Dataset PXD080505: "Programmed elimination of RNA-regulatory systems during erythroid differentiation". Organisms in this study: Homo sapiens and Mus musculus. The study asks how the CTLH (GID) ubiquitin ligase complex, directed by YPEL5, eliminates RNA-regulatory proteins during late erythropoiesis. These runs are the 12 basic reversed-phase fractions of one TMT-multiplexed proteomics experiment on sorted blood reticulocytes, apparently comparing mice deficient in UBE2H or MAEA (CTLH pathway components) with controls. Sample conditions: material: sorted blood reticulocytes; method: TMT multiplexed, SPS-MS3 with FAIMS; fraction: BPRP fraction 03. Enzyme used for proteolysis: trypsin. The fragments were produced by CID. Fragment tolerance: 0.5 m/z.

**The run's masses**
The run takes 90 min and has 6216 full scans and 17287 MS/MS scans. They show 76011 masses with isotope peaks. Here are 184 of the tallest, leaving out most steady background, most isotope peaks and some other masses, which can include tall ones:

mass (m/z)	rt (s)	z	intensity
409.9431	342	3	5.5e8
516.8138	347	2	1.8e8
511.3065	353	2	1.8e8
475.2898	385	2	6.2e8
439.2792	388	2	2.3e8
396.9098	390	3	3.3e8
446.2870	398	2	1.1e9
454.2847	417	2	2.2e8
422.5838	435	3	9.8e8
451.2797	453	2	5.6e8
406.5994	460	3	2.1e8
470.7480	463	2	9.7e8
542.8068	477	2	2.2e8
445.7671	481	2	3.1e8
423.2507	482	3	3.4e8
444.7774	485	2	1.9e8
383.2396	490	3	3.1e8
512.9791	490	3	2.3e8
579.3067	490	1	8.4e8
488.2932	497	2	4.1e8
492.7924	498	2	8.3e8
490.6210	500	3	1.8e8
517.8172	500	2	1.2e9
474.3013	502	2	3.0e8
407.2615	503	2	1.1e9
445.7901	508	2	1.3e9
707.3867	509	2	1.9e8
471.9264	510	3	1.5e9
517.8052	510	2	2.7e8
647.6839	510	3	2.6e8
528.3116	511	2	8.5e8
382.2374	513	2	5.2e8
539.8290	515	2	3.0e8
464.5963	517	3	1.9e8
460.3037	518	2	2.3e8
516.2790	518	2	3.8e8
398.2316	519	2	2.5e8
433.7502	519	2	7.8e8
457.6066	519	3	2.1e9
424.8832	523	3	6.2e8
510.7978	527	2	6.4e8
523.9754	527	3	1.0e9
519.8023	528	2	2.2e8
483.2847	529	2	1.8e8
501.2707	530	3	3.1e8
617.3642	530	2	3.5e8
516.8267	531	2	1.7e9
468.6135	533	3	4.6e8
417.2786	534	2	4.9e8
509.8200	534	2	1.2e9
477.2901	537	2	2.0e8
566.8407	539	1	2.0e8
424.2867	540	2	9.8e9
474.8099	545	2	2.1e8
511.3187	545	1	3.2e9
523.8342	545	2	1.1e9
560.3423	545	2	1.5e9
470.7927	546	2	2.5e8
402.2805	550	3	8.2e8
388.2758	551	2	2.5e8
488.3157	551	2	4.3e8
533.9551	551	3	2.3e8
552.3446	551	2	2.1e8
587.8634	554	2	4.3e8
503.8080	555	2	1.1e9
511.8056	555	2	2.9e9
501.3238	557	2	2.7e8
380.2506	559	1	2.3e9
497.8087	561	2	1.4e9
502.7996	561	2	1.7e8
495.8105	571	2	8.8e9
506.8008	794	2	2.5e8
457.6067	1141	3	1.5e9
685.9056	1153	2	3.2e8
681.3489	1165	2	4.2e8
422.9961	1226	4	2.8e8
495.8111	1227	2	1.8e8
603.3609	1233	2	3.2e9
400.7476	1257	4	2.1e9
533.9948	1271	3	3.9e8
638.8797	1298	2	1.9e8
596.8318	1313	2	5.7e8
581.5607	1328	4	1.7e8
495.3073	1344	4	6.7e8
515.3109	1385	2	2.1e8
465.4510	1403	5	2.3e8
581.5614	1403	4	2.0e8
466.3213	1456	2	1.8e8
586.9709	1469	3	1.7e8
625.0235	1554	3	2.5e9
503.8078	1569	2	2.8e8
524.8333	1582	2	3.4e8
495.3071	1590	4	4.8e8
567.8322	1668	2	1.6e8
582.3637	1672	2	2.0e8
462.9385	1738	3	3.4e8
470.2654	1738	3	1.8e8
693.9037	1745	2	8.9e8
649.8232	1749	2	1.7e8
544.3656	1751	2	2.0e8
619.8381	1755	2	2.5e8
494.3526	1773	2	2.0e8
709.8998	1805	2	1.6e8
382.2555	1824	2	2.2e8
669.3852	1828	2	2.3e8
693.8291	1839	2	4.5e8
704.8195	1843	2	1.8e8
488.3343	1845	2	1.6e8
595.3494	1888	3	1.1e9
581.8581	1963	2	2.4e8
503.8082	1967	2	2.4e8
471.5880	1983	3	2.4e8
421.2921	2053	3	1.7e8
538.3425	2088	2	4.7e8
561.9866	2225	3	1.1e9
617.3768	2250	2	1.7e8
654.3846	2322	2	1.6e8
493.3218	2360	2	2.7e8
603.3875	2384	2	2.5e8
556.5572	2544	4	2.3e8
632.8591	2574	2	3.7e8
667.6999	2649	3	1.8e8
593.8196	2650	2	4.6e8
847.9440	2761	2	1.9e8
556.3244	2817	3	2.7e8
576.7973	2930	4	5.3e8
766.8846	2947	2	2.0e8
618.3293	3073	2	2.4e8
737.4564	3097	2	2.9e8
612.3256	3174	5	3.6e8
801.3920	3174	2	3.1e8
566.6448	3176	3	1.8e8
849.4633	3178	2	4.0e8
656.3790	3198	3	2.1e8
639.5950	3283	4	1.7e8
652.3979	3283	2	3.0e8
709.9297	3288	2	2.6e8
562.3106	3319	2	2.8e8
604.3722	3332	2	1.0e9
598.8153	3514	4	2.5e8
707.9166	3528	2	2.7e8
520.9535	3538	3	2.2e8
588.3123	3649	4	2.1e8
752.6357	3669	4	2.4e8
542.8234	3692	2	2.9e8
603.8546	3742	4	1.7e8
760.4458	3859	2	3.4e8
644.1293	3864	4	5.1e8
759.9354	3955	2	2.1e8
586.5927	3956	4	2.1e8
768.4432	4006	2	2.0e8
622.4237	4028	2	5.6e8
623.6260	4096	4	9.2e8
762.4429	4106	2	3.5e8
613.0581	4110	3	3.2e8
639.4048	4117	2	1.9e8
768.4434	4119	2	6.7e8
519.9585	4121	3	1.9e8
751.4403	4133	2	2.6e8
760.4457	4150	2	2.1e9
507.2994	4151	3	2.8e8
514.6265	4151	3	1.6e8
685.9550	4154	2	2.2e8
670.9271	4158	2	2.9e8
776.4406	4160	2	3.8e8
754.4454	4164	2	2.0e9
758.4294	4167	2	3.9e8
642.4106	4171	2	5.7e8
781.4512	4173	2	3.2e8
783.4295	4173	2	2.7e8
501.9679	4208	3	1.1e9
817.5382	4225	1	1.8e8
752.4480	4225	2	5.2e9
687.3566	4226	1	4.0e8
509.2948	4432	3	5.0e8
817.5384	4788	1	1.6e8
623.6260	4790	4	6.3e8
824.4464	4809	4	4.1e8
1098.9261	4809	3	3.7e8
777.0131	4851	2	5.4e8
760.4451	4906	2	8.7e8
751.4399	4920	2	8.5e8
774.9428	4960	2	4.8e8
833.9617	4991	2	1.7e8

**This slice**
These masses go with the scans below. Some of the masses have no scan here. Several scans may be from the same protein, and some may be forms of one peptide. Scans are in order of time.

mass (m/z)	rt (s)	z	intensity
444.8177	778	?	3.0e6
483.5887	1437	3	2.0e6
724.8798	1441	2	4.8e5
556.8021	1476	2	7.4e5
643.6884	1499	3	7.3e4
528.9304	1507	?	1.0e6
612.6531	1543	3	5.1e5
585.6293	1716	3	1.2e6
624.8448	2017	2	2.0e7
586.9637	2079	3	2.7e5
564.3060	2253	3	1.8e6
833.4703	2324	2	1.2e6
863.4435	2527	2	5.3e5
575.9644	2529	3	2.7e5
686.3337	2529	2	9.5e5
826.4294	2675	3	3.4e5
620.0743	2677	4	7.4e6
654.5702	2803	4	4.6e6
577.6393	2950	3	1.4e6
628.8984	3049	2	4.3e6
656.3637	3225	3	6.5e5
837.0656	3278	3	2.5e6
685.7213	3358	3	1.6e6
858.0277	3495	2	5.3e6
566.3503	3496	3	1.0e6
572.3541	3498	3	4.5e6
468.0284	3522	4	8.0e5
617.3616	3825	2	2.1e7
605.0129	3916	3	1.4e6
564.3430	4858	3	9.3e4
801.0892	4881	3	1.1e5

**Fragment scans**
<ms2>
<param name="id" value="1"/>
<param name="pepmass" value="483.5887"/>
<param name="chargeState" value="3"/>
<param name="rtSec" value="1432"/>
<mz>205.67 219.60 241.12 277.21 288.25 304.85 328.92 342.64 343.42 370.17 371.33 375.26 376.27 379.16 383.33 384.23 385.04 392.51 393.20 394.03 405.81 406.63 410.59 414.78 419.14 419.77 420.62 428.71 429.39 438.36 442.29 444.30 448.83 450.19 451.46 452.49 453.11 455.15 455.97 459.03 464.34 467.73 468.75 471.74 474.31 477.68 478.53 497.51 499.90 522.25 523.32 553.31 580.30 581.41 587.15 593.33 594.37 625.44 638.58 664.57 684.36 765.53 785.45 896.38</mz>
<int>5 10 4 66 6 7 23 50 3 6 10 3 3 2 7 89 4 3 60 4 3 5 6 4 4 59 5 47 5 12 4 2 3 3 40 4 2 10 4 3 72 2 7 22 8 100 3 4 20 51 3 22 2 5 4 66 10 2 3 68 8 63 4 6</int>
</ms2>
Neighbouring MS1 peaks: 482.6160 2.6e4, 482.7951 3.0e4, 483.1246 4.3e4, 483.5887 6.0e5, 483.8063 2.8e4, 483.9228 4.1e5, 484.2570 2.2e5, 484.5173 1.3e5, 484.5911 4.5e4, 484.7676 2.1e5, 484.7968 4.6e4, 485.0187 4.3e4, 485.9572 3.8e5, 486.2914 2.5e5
Likeliest peptide: [TMT6plex]-AHDMTAAAYLR, very strong, 99%
Ions assigned: precursor-H2O+++ (477.68) | b7++ (464.34) | y6 (664.57) | b3++ (277.21) | y5 (593.33) | y7 (765.53) | b5++ (393.20) | b6-H2O++ (419.77) | y4 (522.25) | b4++ (342.64) | b6++ (428.71) | y3 (451.46) | b3 (553.31) | b8++ (499.90) | b2 (438.36) | b7-H2O++ (455.15) | y5 M+1 (594.37) | b2++ (219.60) | b4 (684.36) | y7++ (383.33) | y2 (288.25) | y8 (896.38) | b9++ (581.41) | y3 M+1 (452.49) | b5 (785.45) | y4 M+1 (523.32) | y8++ (448.83)

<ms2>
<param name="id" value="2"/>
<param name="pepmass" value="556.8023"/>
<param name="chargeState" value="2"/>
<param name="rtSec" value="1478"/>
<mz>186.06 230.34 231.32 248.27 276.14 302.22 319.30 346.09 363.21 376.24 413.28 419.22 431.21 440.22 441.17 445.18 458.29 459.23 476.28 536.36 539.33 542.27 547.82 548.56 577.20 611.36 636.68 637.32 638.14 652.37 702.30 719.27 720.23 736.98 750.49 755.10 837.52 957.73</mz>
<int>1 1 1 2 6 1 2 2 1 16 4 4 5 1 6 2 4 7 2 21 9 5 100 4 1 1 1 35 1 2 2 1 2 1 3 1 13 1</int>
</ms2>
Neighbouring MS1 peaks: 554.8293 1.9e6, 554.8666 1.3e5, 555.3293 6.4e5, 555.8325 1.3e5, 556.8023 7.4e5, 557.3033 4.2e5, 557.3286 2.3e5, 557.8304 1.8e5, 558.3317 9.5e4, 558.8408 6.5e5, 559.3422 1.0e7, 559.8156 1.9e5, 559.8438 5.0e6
Likeliest peptide: QFSITC[Carbamidomethyl]K[TMT6plex], very strong, 98%
Ions assigned: precursor-H2O++ (547.82) | y3 (637.32) | y2 (536.36) | y1 (376.24) | y5 (837.52) | b4-NH3 (459.23) | b2 (276.14) | y5++ (419.22) | b4-H2O (458.29) | y4 (750.49) | a2 (248.27) | b4 (476.28) | y3 M+1 (638.14)

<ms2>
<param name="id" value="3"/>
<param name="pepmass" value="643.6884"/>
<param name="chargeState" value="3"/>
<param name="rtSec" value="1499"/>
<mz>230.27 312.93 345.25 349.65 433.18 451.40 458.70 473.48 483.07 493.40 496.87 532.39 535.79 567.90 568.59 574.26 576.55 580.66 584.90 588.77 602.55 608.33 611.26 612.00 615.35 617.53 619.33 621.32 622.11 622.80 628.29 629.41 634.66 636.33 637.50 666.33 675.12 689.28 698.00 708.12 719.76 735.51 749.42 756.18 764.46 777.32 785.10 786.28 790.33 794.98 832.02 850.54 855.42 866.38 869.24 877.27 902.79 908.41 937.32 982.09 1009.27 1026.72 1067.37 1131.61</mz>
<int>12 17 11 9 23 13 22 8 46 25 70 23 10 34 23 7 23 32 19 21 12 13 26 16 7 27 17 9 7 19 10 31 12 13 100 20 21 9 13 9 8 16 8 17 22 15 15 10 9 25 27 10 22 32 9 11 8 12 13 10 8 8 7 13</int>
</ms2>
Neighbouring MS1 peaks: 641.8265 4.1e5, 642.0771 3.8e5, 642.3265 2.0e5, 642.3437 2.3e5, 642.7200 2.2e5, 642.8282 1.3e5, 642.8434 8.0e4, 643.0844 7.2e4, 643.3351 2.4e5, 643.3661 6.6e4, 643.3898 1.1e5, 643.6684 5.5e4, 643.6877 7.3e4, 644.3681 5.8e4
Likeliest peptide: [TMT6plex]-FGQGVHHAASQFGK[TMT6plex], very strong, 99%
Ions assigned: precursor-H2O+++ (637.50) | b7++ (496.87) | b9++ (567.90) | y6 (866.38) | b10++ (611.26) | b8++ (532.39) | y2 (433.18) | b6 (855.42) | b11-H2O++ (666.33) | b4 (619.33)

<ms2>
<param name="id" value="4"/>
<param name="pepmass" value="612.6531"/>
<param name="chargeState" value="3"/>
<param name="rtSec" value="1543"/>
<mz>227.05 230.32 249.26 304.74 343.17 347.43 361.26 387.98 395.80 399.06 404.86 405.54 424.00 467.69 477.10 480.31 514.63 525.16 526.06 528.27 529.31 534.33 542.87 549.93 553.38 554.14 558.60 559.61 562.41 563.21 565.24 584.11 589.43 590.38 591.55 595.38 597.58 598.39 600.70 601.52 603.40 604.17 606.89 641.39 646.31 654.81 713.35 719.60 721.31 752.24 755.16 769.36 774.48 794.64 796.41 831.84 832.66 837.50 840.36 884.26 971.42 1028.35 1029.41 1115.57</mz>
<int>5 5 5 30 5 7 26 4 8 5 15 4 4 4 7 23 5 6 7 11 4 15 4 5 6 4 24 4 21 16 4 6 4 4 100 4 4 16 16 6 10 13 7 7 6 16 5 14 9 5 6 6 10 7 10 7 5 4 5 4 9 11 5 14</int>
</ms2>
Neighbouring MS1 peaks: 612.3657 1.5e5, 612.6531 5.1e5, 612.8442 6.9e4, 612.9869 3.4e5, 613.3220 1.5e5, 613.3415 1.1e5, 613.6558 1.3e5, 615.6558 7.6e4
Likeliest peptide: [TMT6plex]-LHQLSGSDQLEATAH, very strong, 99%
Ions assigned: b3-NH3 (591.55) | b3++ (304.74) | b4++ (361.26) | y11++ (558.60) | b2 (480.31) | b10++ (654.81) | b9++ (598.39) | b8++ (534.33) | b5++ (404.86) | b11++ (719.60) | y11 (1115.57) | y5 (528.27) | y10 (1028.35) | b13-H2O++ (796.41) | y9 (971.42) | b4 (721.31) | y6 (641.39) | y7 (769.36) | y10 M+1 (1029.41) | b1 (343.17) | y4 (399.06) | y2 (227.05) | y5 M+1 (529.31)

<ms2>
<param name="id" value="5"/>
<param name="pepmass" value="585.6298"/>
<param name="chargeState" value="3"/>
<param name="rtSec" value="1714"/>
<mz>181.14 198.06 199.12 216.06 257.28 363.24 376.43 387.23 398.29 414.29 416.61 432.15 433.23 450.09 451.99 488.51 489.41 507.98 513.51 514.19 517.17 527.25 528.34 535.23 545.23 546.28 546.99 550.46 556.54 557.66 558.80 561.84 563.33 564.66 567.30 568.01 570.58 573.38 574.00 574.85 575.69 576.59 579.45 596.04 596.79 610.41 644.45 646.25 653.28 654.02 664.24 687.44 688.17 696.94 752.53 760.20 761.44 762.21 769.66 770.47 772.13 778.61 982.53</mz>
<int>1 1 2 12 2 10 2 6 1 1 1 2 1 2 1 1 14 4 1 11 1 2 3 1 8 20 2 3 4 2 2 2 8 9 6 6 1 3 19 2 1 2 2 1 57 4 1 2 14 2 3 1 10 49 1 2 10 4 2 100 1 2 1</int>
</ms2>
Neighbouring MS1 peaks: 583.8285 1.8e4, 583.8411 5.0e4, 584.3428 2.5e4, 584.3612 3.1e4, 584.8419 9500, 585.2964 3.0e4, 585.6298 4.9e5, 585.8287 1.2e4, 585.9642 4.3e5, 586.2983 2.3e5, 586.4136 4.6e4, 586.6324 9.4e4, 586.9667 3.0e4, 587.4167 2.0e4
Likeliest peptide: SQFSLTNGM[Oxidation]YPHK[TMT6plex], very strong, 99%
Ions assigned: y11++ (770.47) | y8++ (596.79) | y10++ (696.94) | y7++ or b5-NH3 (546.28) | y9++ (653.28) | y6++ (489.41) | b2 (216.06) | y11+++ (514.19) | b3 (363.24) | y11-H2O++ or b7-NH3 (761.44) | y10-H2O++ (688.17) | b10-H2O++ or b10-NH3++ (564.66) | b5 (563.33) | b5-H2O (545.23) | y4++ (387.23) | y3 (610.41) | b10++ (573.38) | b6 (664.24) | b2-NH3 (199.12) | y1 (376.43)

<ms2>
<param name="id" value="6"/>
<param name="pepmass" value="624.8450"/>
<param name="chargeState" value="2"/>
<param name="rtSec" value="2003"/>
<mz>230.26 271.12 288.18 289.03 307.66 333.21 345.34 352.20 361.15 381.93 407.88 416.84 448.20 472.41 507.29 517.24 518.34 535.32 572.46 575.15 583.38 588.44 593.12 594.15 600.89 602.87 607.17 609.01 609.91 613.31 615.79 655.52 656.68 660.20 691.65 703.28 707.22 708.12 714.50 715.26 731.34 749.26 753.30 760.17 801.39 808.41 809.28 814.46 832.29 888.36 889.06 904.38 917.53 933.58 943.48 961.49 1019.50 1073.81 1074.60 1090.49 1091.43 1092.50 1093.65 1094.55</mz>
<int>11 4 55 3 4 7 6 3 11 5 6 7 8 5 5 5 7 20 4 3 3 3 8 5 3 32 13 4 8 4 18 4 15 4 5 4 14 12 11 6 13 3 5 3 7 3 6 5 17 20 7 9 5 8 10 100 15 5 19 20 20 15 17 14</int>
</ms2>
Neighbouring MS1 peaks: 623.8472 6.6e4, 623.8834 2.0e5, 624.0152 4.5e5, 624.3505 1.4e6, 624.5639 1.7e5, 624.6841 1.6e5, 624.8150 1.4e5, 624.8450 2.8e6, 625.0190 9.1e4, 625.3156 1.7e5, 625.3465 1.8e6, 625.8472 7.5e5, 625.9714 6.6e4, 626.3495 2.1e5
Likeliest peptide: [TMT6plex]-MSSPVTELR, very strong, 99%
Ions assigned: b7 (961.49) | y2 (288.18) | b3 (535.32) | y8 (888.36) | b8 (1074.60) | precursor-H2O++ (615.79) | b6 (832.29) | b5 (731.34) | b1 (361.15) | y6 (714.50) | b7-H2O (943.48) | b2 (448.20) | y7 (801.39) | y4 (518.34) | a1 (333.21) | b3-H2O (517.24) | b6-H2O (814.46) | a3 (507.29) | y2-NH3 (271.12)

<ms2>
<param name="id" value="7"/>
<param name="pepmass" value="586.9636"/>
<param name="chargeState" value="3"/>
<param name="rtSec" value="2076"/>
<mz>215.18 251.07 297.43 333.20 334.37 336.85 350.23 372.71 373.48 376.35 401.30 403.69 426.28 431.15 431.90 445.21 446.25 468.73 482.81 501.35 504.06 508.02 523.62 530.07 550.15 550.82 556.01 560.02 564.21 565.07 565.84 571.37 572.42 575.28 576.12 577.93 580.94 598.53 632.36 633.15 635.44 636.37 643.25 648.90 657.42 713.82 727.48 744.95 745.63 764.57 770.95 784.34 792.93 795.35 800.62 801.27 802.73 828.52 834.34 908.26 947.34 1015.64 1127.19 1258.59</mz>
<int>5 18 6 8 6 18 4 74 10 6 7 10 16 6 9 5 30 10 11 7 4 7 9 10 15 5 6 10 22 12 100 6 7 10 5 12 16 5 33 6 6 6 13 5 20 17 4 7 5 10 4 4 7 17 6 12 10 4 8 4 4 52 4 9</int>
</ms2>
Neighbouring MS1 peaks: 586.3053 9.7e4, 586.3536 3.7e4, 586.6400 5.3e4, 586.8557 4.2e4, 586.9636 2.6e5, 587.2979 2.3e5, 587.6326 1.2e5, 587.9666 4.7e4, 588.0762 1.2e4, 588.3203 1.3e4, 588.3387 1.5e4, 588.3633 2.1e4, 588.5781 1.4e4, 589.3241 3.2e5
Likeliest peptide: [TMT6plex]-RDQDGYYWITGR, very strong, 99%
Ions assigned: y9++ (565.84) | b4++ (372.71) | y8 (1015.64) | y5 (632.36) | y4 (446.25) | b7++ (564.21) | b8++ (657.42) | b2++ (251.07) | y6 (795.35) | b9++ (713.82) | precursor-H2O+++ (580.94) | b5 (801.27) | b6++ (482.81) | b10++ (764.57) | y10 (1258.59) | y3 (333.20) | b2 (501.35) | b11++ (792.93) | b5++ (401.30)

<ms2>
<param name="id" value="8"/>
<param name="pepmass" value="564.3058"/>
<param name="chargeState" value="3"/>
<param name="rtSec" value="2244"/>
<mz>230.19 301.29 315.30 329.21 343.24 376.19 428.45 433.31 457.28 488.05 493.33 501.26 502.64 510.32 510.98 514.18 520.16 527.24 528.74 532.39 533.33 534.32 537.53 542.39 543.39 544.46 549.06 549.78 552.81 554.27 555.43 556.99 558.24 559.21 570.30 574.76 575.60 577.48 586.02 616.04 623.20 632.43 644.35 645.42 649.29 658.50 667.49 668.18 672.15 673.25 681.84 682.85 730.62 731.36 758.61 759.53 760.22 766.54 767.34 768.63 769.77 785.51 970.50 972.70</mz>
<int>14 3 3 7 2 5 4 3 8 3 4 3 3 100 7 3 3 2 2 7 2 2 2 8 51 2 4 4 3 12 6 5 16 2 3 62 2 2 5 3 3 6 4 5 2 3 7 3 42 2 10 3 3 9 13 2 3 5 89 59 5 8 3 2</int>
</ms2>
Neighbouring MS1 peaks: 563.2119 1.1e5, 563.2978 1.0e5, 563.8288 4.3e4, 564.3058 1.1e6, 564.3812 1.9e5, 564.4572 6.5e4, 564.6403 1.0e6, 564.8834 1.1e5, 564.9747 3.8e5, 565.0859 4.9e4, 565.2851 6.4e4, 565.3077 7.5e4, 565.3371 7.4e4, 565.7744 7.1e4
Likeliest peptide: no reliable match

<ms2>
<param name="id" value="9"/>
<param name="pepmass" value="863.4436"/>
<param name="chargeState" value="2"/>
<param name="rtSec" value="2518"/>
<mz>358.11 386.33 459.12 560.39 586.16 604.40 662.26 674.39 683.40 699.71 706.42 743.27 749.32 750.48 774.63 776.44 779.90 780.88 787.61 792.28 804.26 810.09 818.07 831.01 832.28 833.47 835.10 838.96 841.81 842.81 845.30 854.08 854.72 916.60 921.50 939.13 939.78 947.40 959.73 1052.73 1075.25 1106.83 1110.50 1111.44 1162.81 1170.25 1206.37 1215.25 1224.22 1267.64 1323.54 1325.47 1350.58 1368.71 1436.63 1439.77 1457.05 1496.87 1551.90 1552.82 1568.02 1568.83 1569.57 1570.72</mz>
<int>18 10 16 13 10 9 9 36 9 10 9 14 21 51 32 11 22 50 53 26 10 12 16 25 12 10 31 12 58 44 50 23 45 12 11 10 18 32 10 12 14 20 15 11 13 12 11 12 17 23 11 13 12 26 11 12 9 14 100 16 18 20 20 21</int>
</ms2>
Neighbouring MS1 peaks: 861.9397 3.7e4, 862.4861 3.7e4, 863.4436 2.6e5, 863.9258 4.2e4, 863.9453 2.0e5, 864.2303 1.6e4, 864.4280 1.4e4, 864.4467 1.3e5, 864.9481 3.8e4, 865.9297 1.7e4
Likeliest peptide: [TMT6plex]-GATTNIC[Carbamidomethyl]YNVLDR, very strong, 99%
Ions assigned: b12 (1551.90) | b6 (787.61) | precursor-H2O++ (854.72) | b5 (674.39) | b7 (947.40) | y11 (1368.71) | y10 (1267.64) | b2 (358.11) | b12 M+1 (1552.82) | b3 (459.12) | b8 (1110.50) | b4 (560.39) | y12 (1439.77) | y8 (1052.73) | b8 M+1 (1111.44) | b10 (1323.54) | y7-H2O (921.50) | b11 (1436.63) | y3-NH3 (386.33)

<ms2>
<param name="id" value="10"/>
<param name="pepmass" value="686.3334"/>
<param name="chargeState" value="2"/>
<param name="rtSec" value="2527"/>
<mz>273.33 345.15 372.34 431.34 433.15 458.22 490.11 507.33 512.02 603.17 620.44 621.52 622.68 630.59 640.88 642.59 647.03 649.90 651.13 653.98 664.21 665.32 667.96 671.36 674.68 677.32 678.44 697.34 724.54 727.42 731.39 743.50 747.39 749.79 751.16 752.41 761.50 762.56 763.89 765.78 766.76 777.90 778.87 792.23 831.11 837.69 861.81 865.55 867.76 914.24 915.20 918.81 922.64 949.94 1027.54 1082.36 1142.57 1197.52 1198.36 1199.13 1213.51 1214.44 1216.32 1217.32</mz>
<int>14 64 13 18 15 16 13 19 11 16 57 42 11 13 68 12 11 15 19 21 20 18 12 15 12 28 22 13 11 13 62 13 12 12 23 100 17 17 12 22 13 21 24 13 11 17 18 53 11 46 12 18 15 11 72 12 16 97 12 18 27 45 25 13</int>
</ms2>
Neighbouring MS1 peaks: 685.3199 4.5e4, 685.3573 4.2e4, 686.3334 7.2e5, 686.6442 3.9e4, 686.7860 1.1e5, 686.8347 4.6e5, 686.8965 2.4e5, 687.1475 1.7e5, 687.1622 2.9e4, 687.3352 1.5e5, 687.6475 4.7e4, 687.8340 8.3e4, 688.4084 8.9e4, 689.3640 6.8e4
Likeliest peptide: [TMT6plex]-DLYMIGC[Carbamidomethyl]DR, very strong, 99%
Ions assigned: b4 (752.41) | b8 (1197.52) | y8 (1027.54) | b1 (345.15) | y5 (620.44) | b5 (865.55) | y7 (914.24) | precursor-H2O++ (677.32) | y4 (507.33) | b2 (458.22) | b6 (922.64) | y3-NH3 (433.15) | y7 M+1 (915.20) | b8 M+1 (1198.36)

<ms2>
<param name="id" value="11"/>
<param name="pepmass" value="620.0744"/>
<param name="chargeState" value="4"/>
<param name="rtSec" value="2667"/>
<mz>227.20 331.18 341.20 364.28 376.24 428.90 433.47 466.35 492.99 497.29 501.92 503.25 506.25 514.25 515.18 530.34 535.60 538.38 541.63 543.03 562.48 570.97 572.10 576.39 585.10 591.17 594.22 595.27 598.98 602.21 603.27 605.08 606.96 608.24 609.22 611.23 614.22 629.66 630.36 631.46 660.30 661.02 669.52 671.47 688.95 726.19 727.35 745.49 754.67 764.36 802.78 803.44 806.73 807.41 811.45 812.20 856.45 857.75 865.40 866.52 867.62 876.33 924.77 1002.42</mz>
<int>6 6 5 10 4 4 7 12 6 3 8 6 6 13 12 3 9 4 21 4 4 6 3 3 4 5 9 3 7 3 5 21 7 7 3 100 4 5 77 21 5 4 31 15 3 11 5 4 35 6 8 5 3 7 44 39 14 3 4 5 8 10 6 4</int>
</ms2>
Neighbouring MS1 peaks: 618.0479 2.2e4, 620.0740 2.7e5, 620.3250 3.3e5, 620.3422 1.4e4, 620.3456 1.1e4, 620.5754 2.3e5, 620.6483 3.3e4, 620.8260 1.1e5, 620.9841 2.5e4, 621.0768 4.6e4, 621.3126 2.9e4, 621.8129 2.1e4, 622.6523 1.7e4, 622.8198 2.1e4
Likeliest peptide: [TMT6plex]-TPSDPENGLVHVHTGIQFGSR, very strong, 99%
Ions assigned: b4 (630.36) | y15++ (811.45) | y14++ (754.67) | y12++ (669.52) | y15+++ (541.63) | b4 M+1 (631.46) | b17+++ (671.47) | b6 (856.45) | b8++ (514.25) | y4 (466.35) | y13++ (726.19) | b5++ (364.28) | y16++ (876.33) | y5 (594.22) | y7 (764.36) | b1 (331.18) | y9 (1002.42) | y8 (865.40) | y5-H2O (576.39) | b11++ (688.95) | y5 M+1 (595.27)

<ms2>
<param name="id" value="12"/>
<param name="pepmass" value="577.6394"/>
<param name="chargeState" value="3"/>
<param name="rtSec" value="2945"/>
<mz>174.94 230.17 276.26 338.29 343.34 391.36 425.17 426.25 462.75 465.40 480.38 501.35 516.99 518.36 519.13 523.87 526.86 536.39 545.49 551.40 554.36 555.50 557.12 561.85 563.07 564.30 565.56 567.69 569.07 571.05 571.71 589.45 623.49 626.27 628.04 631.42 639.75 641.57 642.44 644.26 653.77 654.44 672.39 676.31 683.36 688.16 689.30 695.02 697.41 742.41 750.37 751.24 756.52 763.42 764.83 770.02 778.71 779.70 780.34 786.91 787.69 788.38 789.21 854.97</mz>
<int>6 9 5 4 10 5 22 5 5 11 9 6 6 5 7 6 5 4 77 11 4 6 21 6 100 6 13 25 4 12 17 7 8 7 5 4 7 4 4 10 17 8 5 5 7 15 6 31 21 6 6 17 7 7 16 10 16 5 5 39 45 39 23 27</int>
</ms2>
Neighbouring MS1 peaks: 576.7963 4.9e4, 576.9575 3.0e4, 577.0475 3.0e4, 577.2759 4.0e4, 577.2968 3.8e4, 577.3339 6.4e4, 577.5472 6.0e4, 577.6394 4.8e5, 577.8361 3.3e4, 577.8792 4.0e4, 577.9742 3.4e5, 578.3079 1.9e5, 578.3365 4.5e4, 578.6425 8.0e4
Likeliest peptide: unidentified

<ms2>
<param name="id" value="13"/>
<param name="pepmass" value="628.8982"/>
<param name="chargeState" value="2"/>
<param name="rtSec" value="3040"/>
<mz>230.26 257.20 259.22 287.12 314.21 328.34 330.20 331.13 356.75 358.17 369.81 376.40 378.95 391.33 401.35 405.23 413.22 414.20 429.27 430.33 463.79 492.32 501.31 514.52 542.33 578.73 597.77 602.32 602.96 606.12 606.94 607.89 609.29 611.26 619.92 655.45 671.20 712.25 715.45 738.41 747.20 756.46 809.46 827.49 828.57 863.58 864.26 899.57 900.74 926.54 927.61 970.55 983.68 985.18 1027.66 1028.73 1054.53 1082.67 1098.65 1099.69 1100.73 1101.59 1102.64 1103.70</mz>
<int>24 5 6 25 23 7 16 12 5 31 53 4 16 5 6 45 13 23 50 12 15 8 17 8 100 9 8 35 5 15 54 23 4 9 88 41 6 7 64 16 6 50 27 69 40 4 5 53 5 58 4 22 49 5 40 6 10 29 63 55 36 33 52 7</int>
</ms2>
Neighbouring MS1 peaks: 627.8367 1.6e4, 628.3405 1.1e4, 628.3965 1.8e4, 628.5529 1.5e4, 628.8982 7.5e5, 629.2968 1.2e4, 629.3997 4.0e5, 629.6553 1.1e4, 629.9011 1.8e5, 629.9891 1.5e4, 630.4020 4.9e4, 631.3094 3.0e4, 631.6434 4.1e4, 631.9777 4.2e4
Likeliest peptide: [TMT6plex]-GAALITAVGVR, very strong, 99%
Ions assigned: b4 (542.33) | precursor-H2O++ (619.92) | b7 (827.49) | y7 (715.45) | b8 (926.54) | y9 (899.57) | b6 (756.46) | b3 (429.27) | b9 (983.68) | b5 (655.45) | y8 (828.57) | y6 (602.32) | b2 (358.17) | b10 (1082.67) | b7-H2O (809.46) | b1 (287.12) | y3-NH3 (314.21) | y10 (970.55) | y5 (501.31) | a2 (330.20) | b6-H2O (738.41) | y4-NH3 (413.22) | a3 (401.35) | a1 (259.22) | y2-NH3 (257.20) | y9 M+1 (900.74) | b8 M+1 (927.61)

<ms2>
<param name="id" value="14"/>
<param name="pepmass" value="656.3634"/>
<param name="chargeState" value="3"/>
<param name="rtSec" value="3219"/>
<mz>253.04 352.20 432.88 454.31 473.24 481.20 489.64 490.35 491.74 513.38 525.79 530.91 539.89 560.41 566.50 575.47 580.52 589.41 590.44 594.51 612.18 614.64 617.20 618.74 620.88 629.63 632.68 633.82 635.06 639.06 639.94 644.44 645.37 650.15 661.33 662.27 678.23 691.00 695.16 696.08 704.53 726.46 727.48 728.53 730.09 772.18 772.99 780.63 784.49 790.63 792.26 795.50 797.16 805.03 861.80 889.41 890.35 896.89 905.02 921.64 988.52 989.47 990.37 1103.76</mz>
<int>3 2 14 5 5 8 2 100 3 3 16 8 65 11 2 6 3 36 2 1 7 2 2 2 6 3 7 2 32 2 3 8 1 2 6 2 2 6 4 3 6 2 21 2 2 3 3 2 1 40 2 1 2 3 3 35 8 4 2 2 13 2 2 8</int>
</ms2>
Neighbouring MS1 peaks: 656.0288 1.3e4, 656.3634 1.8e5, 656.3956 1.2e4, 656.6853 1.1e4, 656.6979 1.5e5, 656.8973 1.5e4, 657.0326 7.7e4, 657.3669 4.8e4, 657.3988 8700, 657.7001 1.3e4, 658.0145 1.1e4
Likeliest peptide: [TMT6plex]-LGLVDHDVVETSNLAR, very strong, 99%
Ions assigned: b7++ (490.35) | b8++ (539.89) | y7 (790.63) | b9++ (589.41) | y8 (889.41) | b5 (727.48) | b6++ (432.88) | y9 (988.52) | y5 (560.41) | b8-H2O++ (530.91) | y8 M+1 (890.35) | y11++ (620.88) | b11++ (704.53) | y6 (661.33) | y4 (473.24) | b15++ (896.89) | b13++ (805.03) | b3 (513.38) | y6 M+1 (662.27) | y9 M+1 (989.47) | b5 M+1 (728.53)

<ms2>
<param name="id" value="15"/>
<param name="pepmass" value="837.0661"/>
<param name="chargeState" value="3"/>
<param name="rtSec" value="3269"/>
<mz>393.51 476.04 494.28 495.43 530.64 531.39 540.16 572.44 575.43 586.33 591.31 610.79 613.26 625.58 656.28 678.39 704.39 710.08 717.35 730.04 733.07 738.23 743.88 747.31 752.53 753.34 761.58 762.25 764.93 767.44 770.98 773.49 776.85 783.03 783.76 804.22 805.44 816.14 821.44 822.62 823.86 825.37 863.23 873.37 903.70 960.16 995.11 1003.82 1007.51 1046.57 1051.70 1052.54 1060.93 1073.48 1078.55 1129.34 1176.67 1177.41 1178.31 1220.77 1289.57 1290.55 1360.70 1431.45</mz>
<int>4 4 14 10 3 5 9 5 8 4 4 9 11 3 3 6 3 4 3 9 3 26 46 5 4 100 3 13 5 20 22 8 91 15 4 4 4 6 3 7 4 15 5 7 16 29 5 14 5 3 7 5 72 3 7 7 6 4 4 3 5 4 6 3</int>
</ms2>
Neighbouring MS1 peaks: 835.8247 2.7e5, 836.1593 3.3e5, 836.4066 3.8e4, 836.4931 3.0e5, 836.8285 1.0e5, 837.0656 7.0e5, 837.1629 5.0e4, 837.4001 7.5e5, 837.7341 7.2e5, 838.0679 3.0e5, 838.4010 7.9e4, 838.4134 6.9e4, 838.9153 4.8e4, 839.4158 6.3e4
Likeliest peptide: [TMT6plex]-YTPSGQSGAAASESLFISNHAY, carrying a sodium ion in place of a proton (+21.982 Da) at an undetermined site, strong, 90%
Ions assigned: b19++ (1060.93) | y19++ or b17++ (960.16) | b16++ (903.70) | b2 (494.28) | b18++ (1003.82) | b11++ (610.79) | b13++ (730.04) | b10++ (575.43) | b14++ (773.49) | b20++ (1129.34) | b9 (1078.55) | b4 (678.39) | y12 (1360.70) | y11 (1289.57) | b8 (1007.51) | y11 M+1 (1290.55) | b5-H2O (717.35) | b11 (1220.77) | y6 (704.39)

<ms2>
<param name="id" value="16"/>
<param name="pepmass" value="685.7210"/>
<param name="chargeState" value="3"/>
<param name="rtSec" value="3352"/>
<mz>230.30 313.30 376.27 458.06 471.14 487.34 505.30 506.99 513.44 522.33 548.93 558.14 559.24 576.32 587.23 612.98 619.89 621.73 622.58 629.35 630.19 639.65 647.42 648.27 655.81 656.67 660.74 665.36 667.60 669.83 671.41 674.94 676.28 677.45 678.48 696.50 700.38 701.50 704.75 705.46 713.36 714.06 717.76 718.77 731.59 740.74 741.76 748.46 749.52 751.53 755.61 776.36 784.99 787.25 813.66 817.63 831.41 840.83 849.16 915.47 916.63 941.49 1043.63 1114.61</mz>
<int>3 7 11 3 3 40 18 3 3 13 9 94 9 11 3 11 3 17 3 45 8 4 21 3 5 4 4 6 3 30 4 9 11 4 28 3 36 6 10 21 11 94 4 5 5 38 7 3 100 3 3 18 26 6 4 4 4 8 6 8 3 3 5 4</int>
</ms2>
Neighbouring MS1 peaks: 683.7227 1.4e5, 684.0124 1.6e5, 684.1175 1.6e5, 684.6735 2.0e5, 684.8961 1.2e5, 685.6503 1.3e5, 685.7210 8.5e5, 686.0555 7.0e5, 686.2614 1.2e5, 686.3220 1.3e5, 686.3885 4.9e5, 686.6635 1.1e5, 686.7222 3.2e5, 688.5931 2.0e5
Likeliest peptide: not identified

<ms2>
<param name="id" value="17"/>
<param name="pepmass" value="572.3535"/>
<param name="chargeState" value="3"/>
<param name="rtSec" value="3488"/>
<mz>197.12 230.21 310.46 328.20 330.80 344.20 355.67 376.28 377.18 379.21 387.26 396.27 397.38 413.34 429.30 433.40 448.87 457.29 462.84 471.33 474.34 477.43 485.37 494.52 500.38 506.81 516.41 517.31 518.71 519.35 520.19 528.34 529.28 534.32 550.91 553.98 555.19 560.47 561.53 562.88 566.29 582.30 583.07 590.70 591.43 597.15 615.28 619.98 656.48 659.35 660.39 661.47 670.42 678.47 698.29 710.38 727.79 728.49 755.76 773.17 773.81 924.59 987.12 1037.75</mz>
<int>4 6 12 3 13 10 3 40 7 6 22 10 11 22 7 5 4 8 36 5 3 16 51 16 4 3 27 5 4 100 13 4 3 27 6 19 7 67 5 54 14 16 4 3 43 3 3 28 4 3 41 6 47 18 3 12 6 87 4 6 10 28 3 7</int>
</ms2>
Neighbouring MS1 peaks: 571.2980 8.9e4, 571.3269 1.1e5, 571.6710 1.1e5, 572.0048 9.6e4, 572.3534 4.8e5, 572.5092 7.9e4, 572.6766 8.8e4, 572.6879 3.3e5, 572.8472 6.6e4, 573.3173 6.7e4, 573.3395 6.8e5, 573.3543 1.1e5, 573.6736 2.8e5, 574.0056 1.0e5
Likeliest peptide: [TMT6plex]-QVASIPVLSGGTK[TMT6plex], very strong, 99%
Ions assigned: b8++ (519.35) | b5 (728.49) | b9++ (562.88) | y8-H2O++ (485.37) | b12++ (670.42) | y4 (591.43) | y5-H2O (660.39) | y1 (376.28) | b7++ (462.84) | b11++ (619.98) | b7 (924.59) | y3-H2O (516.41) | y3 (534.32) | b6++ (413.34) | y6-H2O++ (387.26) | b9-H2O++ (553.98) | y5 (678.47) | y2 (477.43) | b10-H2O++ (582.30) | y8++ (494.52) | precursor-H2O+++ (566.29) | y6++ (396.27) | b2 (457.29) | a2 (429.30) | b8 (1037.75) | y1 M+1 (377.18) | y5-H2O M+1 (661.47) | y9++ (550.91) | b3 (528.34) | a3 (500.38) | b4 (615.28)

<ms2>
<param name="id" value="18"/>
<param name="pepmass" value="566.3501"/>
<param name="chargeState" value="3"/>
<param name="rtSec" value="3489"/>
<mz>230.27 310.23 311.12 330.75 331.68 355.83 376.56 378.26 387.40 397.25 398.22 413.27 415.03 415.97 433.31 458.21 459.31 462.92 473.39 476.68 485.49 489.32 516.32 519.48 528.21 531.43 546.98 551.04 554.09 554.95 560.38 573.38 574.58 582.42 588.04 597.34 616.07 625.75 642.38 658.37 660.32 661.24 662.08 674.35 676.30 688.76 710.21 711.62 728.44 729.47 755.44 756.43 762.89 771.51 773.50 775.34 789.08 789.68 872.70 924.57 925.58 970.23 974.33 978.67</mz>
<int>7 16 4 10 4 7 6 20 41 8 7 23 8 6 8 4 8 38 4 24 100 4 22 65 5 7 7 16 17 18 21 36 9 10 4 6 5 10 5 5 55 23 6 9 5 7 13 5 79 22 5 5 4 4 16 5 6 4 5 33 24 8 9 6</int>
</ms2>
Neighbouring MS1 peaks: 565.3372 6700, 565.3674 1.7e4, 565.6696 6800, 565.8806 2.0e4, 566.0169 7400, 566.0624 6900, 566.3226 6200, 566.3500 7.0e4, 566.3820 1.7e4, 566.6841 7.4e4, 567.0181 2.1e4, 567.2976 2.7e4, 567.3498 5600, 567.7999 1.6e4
Compared with scan 17, this peptide measures about 18.01 Da lighter. The peaks in common include scan 17's b5, b6++, b7, b7++ and b8++. Moved by the same mass, divided by the ion's charge: scan 17's y2 to 459.31, y3 to 516.32, y4 to 573.38, y5 to 660.32, y6++ to 387.40.
Likeliest peptide: [TMT6plex]-QVASIPVLSGGT[Dehydrated]K[TMT6plex], strong, 85%; alternatively other, very weak, 15%
Ions assigned: y8++ (485.49) | b5 (728.44) | b8++ (519.48) | y5 (660.32) | y6++ (387.40) | b7++ (462.92) | y4 (573.38) | b7 (924.57) | b7 M+1 (925.58) | y5 M+1 (661.24) | b6++ (413.27) | y3 (516.32) | b5 M+1 (729.47) | precursor-H2O+++ (560.38) | y6-H2O++ (378.26) | b9-H2O++ (554.09) | y6 (773.50) | b10-H2O++ (582.42) | y5++ (330.75) | y4 M+1 (574.58) | y2 (459.31) | y2++ (230.27) | b4-H2O (597.34) | y5-H2O (642.38) | y6-H2O (755.44)

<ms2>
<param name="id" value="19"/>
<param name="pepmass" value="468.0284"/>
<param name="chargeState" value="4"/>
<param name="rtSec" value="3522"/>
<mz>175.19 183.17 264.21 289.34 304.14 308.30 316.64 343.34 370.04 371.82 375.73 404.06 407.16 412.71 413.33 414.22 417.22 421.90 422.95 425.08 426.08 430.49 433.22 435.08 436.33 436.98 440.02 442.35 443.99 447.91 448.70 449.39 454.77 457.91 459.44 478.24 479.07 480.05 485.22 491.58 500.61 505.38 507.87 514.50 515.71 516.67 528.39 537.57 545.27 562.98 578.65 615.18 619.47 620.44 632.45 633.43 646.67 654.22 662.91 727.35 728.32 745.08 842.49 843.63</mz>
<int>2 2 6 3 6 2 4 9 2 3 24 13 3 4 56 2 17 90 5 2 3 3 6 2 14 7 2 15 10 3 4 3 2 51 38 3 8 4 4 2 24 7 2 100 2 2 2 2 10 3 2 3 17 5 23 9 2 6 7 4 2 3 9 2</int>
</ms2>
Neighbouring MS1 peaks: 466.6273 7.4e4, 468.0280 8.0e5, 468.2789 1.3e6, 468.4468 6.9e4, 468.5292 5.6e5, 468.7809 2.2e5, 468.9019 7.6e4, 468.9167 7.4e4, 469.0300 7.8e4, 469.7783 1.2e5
Likeliest peptide: [TMT6plex]-LPHSLHIPLSQLER, very strong, 99%
Ions assigned: b7++ (514.50) | y7++ (421.90) | b6++ (457.91) | b8+++ (375.73) | y5 (632.45) | b9++ (619.47) | y3 (417.22) | b10+++ (442.35) | y4 (545.27) | b1 (343.34) | y7 (842.49) | y5 M+1 (633.43) | b10++ (662.91) | y2 (304.14) | y5++ (316.64) | b8++ (562.98) | y8++ (478.24) | y1 (175.19) | y7 M+1 (843.63)

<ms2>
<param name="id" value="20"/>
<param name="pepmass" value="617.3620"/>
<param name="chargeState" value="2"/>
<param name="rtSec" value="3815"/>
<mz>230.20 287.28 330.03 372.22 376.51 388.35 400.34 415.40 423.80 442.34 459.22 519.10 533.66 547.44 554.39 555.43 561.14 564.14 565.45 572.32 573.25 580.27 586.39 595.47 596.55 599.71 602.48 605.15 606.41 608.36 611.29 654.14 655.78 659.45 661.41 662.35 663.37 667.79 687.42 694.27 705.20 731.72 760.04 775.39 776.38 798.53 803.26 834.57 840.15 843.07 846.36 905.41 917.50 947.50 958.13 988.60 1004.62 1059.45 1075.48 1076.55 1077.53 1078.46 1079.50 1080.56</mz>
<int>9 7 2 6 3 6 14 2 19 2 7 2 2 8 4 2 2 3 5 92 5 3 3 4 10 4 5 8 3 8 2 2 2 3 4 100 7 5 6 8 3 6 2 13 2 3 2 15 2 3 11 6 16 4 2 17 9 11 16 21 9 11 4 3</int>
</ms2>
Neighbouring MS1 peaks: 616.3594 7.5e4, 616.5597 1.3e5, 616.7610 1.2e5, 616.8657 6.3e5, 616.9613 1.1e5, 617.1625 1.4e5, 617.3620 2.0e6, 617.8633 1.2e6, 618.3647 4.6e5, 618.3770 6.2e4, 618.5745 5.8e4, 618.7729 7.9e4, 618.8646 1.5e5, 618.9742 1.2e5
Likeliest peptide: [TMT6plex]-GIFDLAAAAR, very strong, 99%
Ions assigned: b4 (662.35) | y6 (572.32) | b8 (988.60) | b7 (917.50) | y8 (834.57) | b2 (400.34) | b5 (775.39) | b6 (846.36) | b9 (1059.45) | y5++ (230.20) | precursor-H2O++ (608.36) | b3 (547.44) | b4 M+1 (663.37) | y5 (459.22) | b1 (287.28) | y4 (388.35) | a2 (372.22) | y7 (687.42) | y6 M+1 (573.25) | y9 (947.50) | b5 M+1 (776.38)

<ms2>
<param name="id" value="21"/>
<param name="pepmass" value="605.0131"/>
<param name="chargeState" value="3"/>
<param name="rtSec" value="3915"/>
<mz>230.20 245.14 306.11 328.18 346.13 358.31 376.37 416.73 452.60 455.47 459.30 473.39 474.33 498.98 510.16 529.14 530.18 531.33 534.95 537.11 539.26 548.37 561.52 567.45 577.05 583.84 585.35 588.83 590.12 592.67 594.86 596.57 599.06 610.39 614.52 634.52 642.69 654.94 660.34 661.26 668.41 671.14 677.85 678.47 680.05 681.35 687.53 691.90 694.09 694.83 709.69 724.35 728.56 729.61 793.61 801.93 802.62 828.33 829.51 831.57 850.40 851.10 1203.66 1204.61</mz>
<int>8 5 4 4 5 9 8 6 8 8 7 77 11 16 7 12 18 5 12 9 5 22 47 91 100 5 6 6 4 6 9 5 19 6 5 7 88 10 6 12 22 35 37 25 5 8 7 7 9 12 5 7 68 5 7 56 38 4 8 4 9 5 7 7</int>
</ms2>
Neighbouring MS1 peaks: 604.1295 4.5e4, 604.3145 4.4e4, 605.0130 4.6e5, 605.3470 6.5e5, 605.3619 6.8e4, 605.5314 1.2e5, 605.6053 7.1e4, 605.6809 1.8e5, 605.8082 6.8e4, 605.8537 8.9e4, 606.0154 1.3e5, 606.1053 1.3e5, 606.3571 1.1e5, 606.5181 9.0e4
Likeliest peptide: LPFTAMGVSSVIHPK[TMT6plex], very strong, 99%
Ions assigned: y9++ (577.05) | y14+++ (567.45) | y10++ (642.69) | y2 (473.39) | y12++ (728.56) | y13++ (801.93) | y11++ (677.85) | b13++ (671.14) | y8++ (548.37) | precursor-H2O+++ (599.06) | b5 (530.18) | y7++ (498.98) | b6 (661.26) | y13+++ (534.95) | y2 M+1 (474.33) | y14++ (850.40) | b3 or y1-H2O (358.31) | y1 (376.37) | b4++ (230.20) | b4 (459.30) | b12 (1203.66) | y3 (610.39) | b5 M+1 (531.33)

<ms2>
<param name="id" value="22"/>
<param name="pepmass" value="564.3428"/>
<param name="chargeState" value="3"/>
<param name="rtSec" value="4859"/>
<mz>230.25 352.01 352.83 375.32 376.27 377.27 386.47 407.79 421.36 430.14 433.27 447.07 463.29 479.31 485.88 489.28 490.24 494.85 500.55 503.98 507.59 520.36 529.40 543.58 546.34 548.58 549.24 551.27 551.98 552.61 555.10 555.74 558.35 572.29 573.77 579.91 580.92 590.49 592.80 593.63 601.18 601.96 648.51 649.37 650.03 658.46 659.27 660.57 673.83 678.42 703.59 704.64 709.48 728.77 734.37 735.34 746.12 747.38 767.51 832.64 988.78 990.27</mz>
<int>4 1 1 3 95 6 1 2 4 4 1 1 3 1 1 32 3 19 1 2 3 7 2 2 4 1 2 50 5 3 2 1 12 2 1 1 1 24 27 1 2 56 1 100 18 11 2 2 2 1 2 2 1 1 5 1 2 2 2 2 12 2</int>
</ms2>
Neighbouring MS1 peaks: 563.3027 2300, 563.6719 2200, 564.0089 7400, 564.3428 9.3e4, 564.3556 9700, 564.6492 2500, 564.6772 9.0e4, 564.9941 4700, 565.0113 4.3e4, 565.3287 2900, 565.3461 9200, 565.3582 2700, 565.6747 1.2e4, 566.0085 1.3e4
Likeliest peptide: [TMT6plex]-GNFPTLEITLK[TMT6plex], very strong, 99%
Ions assigned: b10-H2O++ (649.37) | y1 (376.27) | b9++ (601.96) | b8++ (551.27) | y2 (489.28) | b9-H2O++ (592.80) | y3 (590.49) | b7++ (494.85) | precursor-H2O+++ (558.35) | b7 (988.78) | b10++ (658.46) | a3 (520.36) | y1 M+1 (377.27) | b6-H2O++ (421.36) | y2 M+1 (490.24) | y5-H2O++ (407.79) | y4 (703.59)

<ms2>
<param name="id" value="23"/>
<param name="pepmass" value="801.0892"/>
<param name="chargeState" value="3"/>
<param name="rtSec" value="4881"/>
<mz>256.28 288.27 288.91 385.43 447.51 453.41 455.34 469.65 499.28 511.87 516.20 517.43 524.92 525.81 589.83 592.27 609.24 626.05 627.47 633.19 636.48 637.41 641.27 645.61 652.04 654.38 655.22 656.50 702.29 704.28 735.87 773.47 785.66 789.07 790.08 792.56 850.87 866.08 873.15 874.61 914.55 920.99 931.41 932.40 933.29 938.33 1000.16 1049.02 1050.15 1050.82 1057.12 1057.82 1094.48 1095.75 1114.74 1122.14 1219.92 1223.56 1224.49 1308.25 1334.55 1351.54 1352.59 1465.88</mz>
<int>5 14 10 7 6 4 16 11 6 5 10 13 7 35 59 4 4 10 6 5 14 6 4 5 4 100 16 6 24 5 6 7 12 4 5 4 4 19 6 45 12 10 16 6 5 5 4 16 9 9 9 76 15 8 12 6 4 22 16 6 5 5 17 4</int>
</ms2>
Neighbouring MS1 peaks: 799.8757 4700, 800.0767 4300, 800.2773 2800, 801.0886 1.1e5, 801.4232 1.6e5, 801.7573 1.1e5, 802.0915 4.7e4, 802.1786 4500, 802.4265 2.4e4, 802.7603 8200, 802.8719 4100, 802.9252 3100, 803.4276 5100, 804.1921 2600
Likeliest peptide: [TMT6plex]-SLSHPWLQEYQTWLDLR, very strong, 99%
Ions assigned: b9++ or b4 (654.38) | b15++ (1057.82) | b8++ (589.83) | y13++ (874.61) | b7++ (525.81) | y5 (702.29) | y9 (1223.56) | b15-NH3++ or b15-H2O++ (1049.02) | y7 (931.41) | y9 M+1 (1224.49) | y8 (1094.48) | y2 (288.27) | b6++ (469.65) | y4 (516.20) | y7 M+1 (932.40) | b10++ (735.87) | y10-NH3 (1334.55) | y10 (1351.54) | b14++ (1000.16) | b12++ (850.87)

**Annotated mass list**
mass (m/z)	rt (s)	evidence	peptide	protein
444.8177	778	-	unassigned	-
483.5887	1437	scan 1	[TMT6plex]-AHDMTAAAYLR	Vps13c
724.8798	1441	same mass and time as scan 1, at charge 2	[TMT6plex]-AHDMTAAAYLR	Vps13c
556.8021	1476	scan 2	QFSITC[Carbamidomethyl]K[TMT6plex]	Cr1l
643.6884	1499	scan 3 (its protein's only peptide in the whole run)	[TMT6plex]-FGQGVHHAASQFGK[TMT6plex]	SBSN (rests on one peptide)
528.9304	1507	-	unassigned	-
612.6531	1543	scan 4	[TMT6plex]-LHQLSGSDQLEATAH	Spag9
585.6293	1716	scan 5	SQFSLTNGM[Oxidation]YPHK[TMT6plex]	Rpl6
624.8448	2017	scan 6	[TMT6plex]-MSSPVTELR	Cpox
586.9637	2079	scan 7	[TMT6plex]-RDQDGYYWITGR	Acss2
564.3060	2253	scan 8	unassigned	-
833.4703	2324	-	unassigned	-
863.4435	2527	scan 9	[TMT6plex]-GATTNIC[Carbamidomethyl]YNVLDR	Acss2
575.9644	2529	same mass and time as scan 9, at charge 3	[TMT6plex]-GATTNIC[Carbamidomethyl]YNVLDR	Acss2
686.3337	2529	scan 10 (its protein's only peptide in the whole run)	[TMT6plex]-DLYMIGC[Carbamidomethyl]DR	Alkbh8 (rests on one peptide)
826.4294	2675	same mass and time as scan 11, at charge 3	[TMT6plex]-TPSDPENGLVHVHTGIQFGSR	Cr1l
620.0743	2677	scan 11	[TMT6plex]-TPSDPENGLVHVHTGIQFGSR	Cr1l
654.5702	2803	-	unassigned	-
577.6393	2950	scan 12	unassigned	-
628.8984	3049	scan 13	[TMT6plex]-GAALITAVGVR	Hk1
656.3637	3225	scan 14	[TMT6plex]-LGLVDHDVVETSNLAR	Mocs3
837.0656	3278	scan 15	[TMT6plex]-YTPSGQSGAAASESLFISNHAY, carrying a sodium ion in place of a proton (+21.982 Da) at an undetermined site	Aldoa
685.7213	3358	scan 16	unassigned	-
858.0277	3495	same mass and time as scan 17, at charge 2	[TMT6plex]-QVASIPVLSGGTK[TMT6plex]	Vps13c
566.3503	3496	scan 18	[TMT6plex]-QVASIPVLSGGT[Dehydrated]K[TMT6plex]	Vps13c
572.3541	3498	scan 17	[TMT6plex]-QVASIPVLSGGTK[TMT6plex]	Vps13c
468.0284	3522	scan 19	[TMT6plex]-LPHSLHIPLSQLER	Mocs3
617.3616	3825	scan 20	[TMT6plex]-GIFDLAAAAR	Trim58
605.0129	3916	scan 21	LPFTAMGVSSVIHPK[TMT6plex]	Cpox
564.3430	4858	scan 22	[TMT6plex]-GNFPTLEITLK[TMT6plex]	Tent5c
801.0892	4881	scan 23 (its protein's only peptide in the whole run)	[TMT6plex]-SLSHPWLQEYQTWLDLR	Prkd2 (rests on one peptide)

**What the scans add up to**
- Scans 1, 17 and 18: 2 peptides of Intermembrane lipid transfer protein VPS13C (Vps13c, Q8BX70). These scans cover residues 845-857 and 1463-1473 of its 3748 residues.
- Scans 2 and 11: 2 peptides of Complement component receptor 1-like protein (Cr1l, Q64735). These scans cover residues 123-129 and 148-168 of its 483 residues.
- Scans 6 and 21: 2 peptides of Oxygen-dependent coproporphyrinogen-III oxidase, mitochondrial (Cpox, P36552). These scans cover residues 120-128 and 225-239 of its 443 residues.
- Scans 7 and 9: 2 peptides of Acetyl-coenzyme A synthetase, cytoplasmic (Acss2, Q9QXG4). These scans cover residues 98-110 and 556-567 of its 701 residues.
- Scans 14 and 19: 2 peptides of Adenylyltransferase and sulfurtransferase MOCS3 (Mocs3, A2BDX3). These scans cover residues 109-124 and 367-380 of its 460 residues.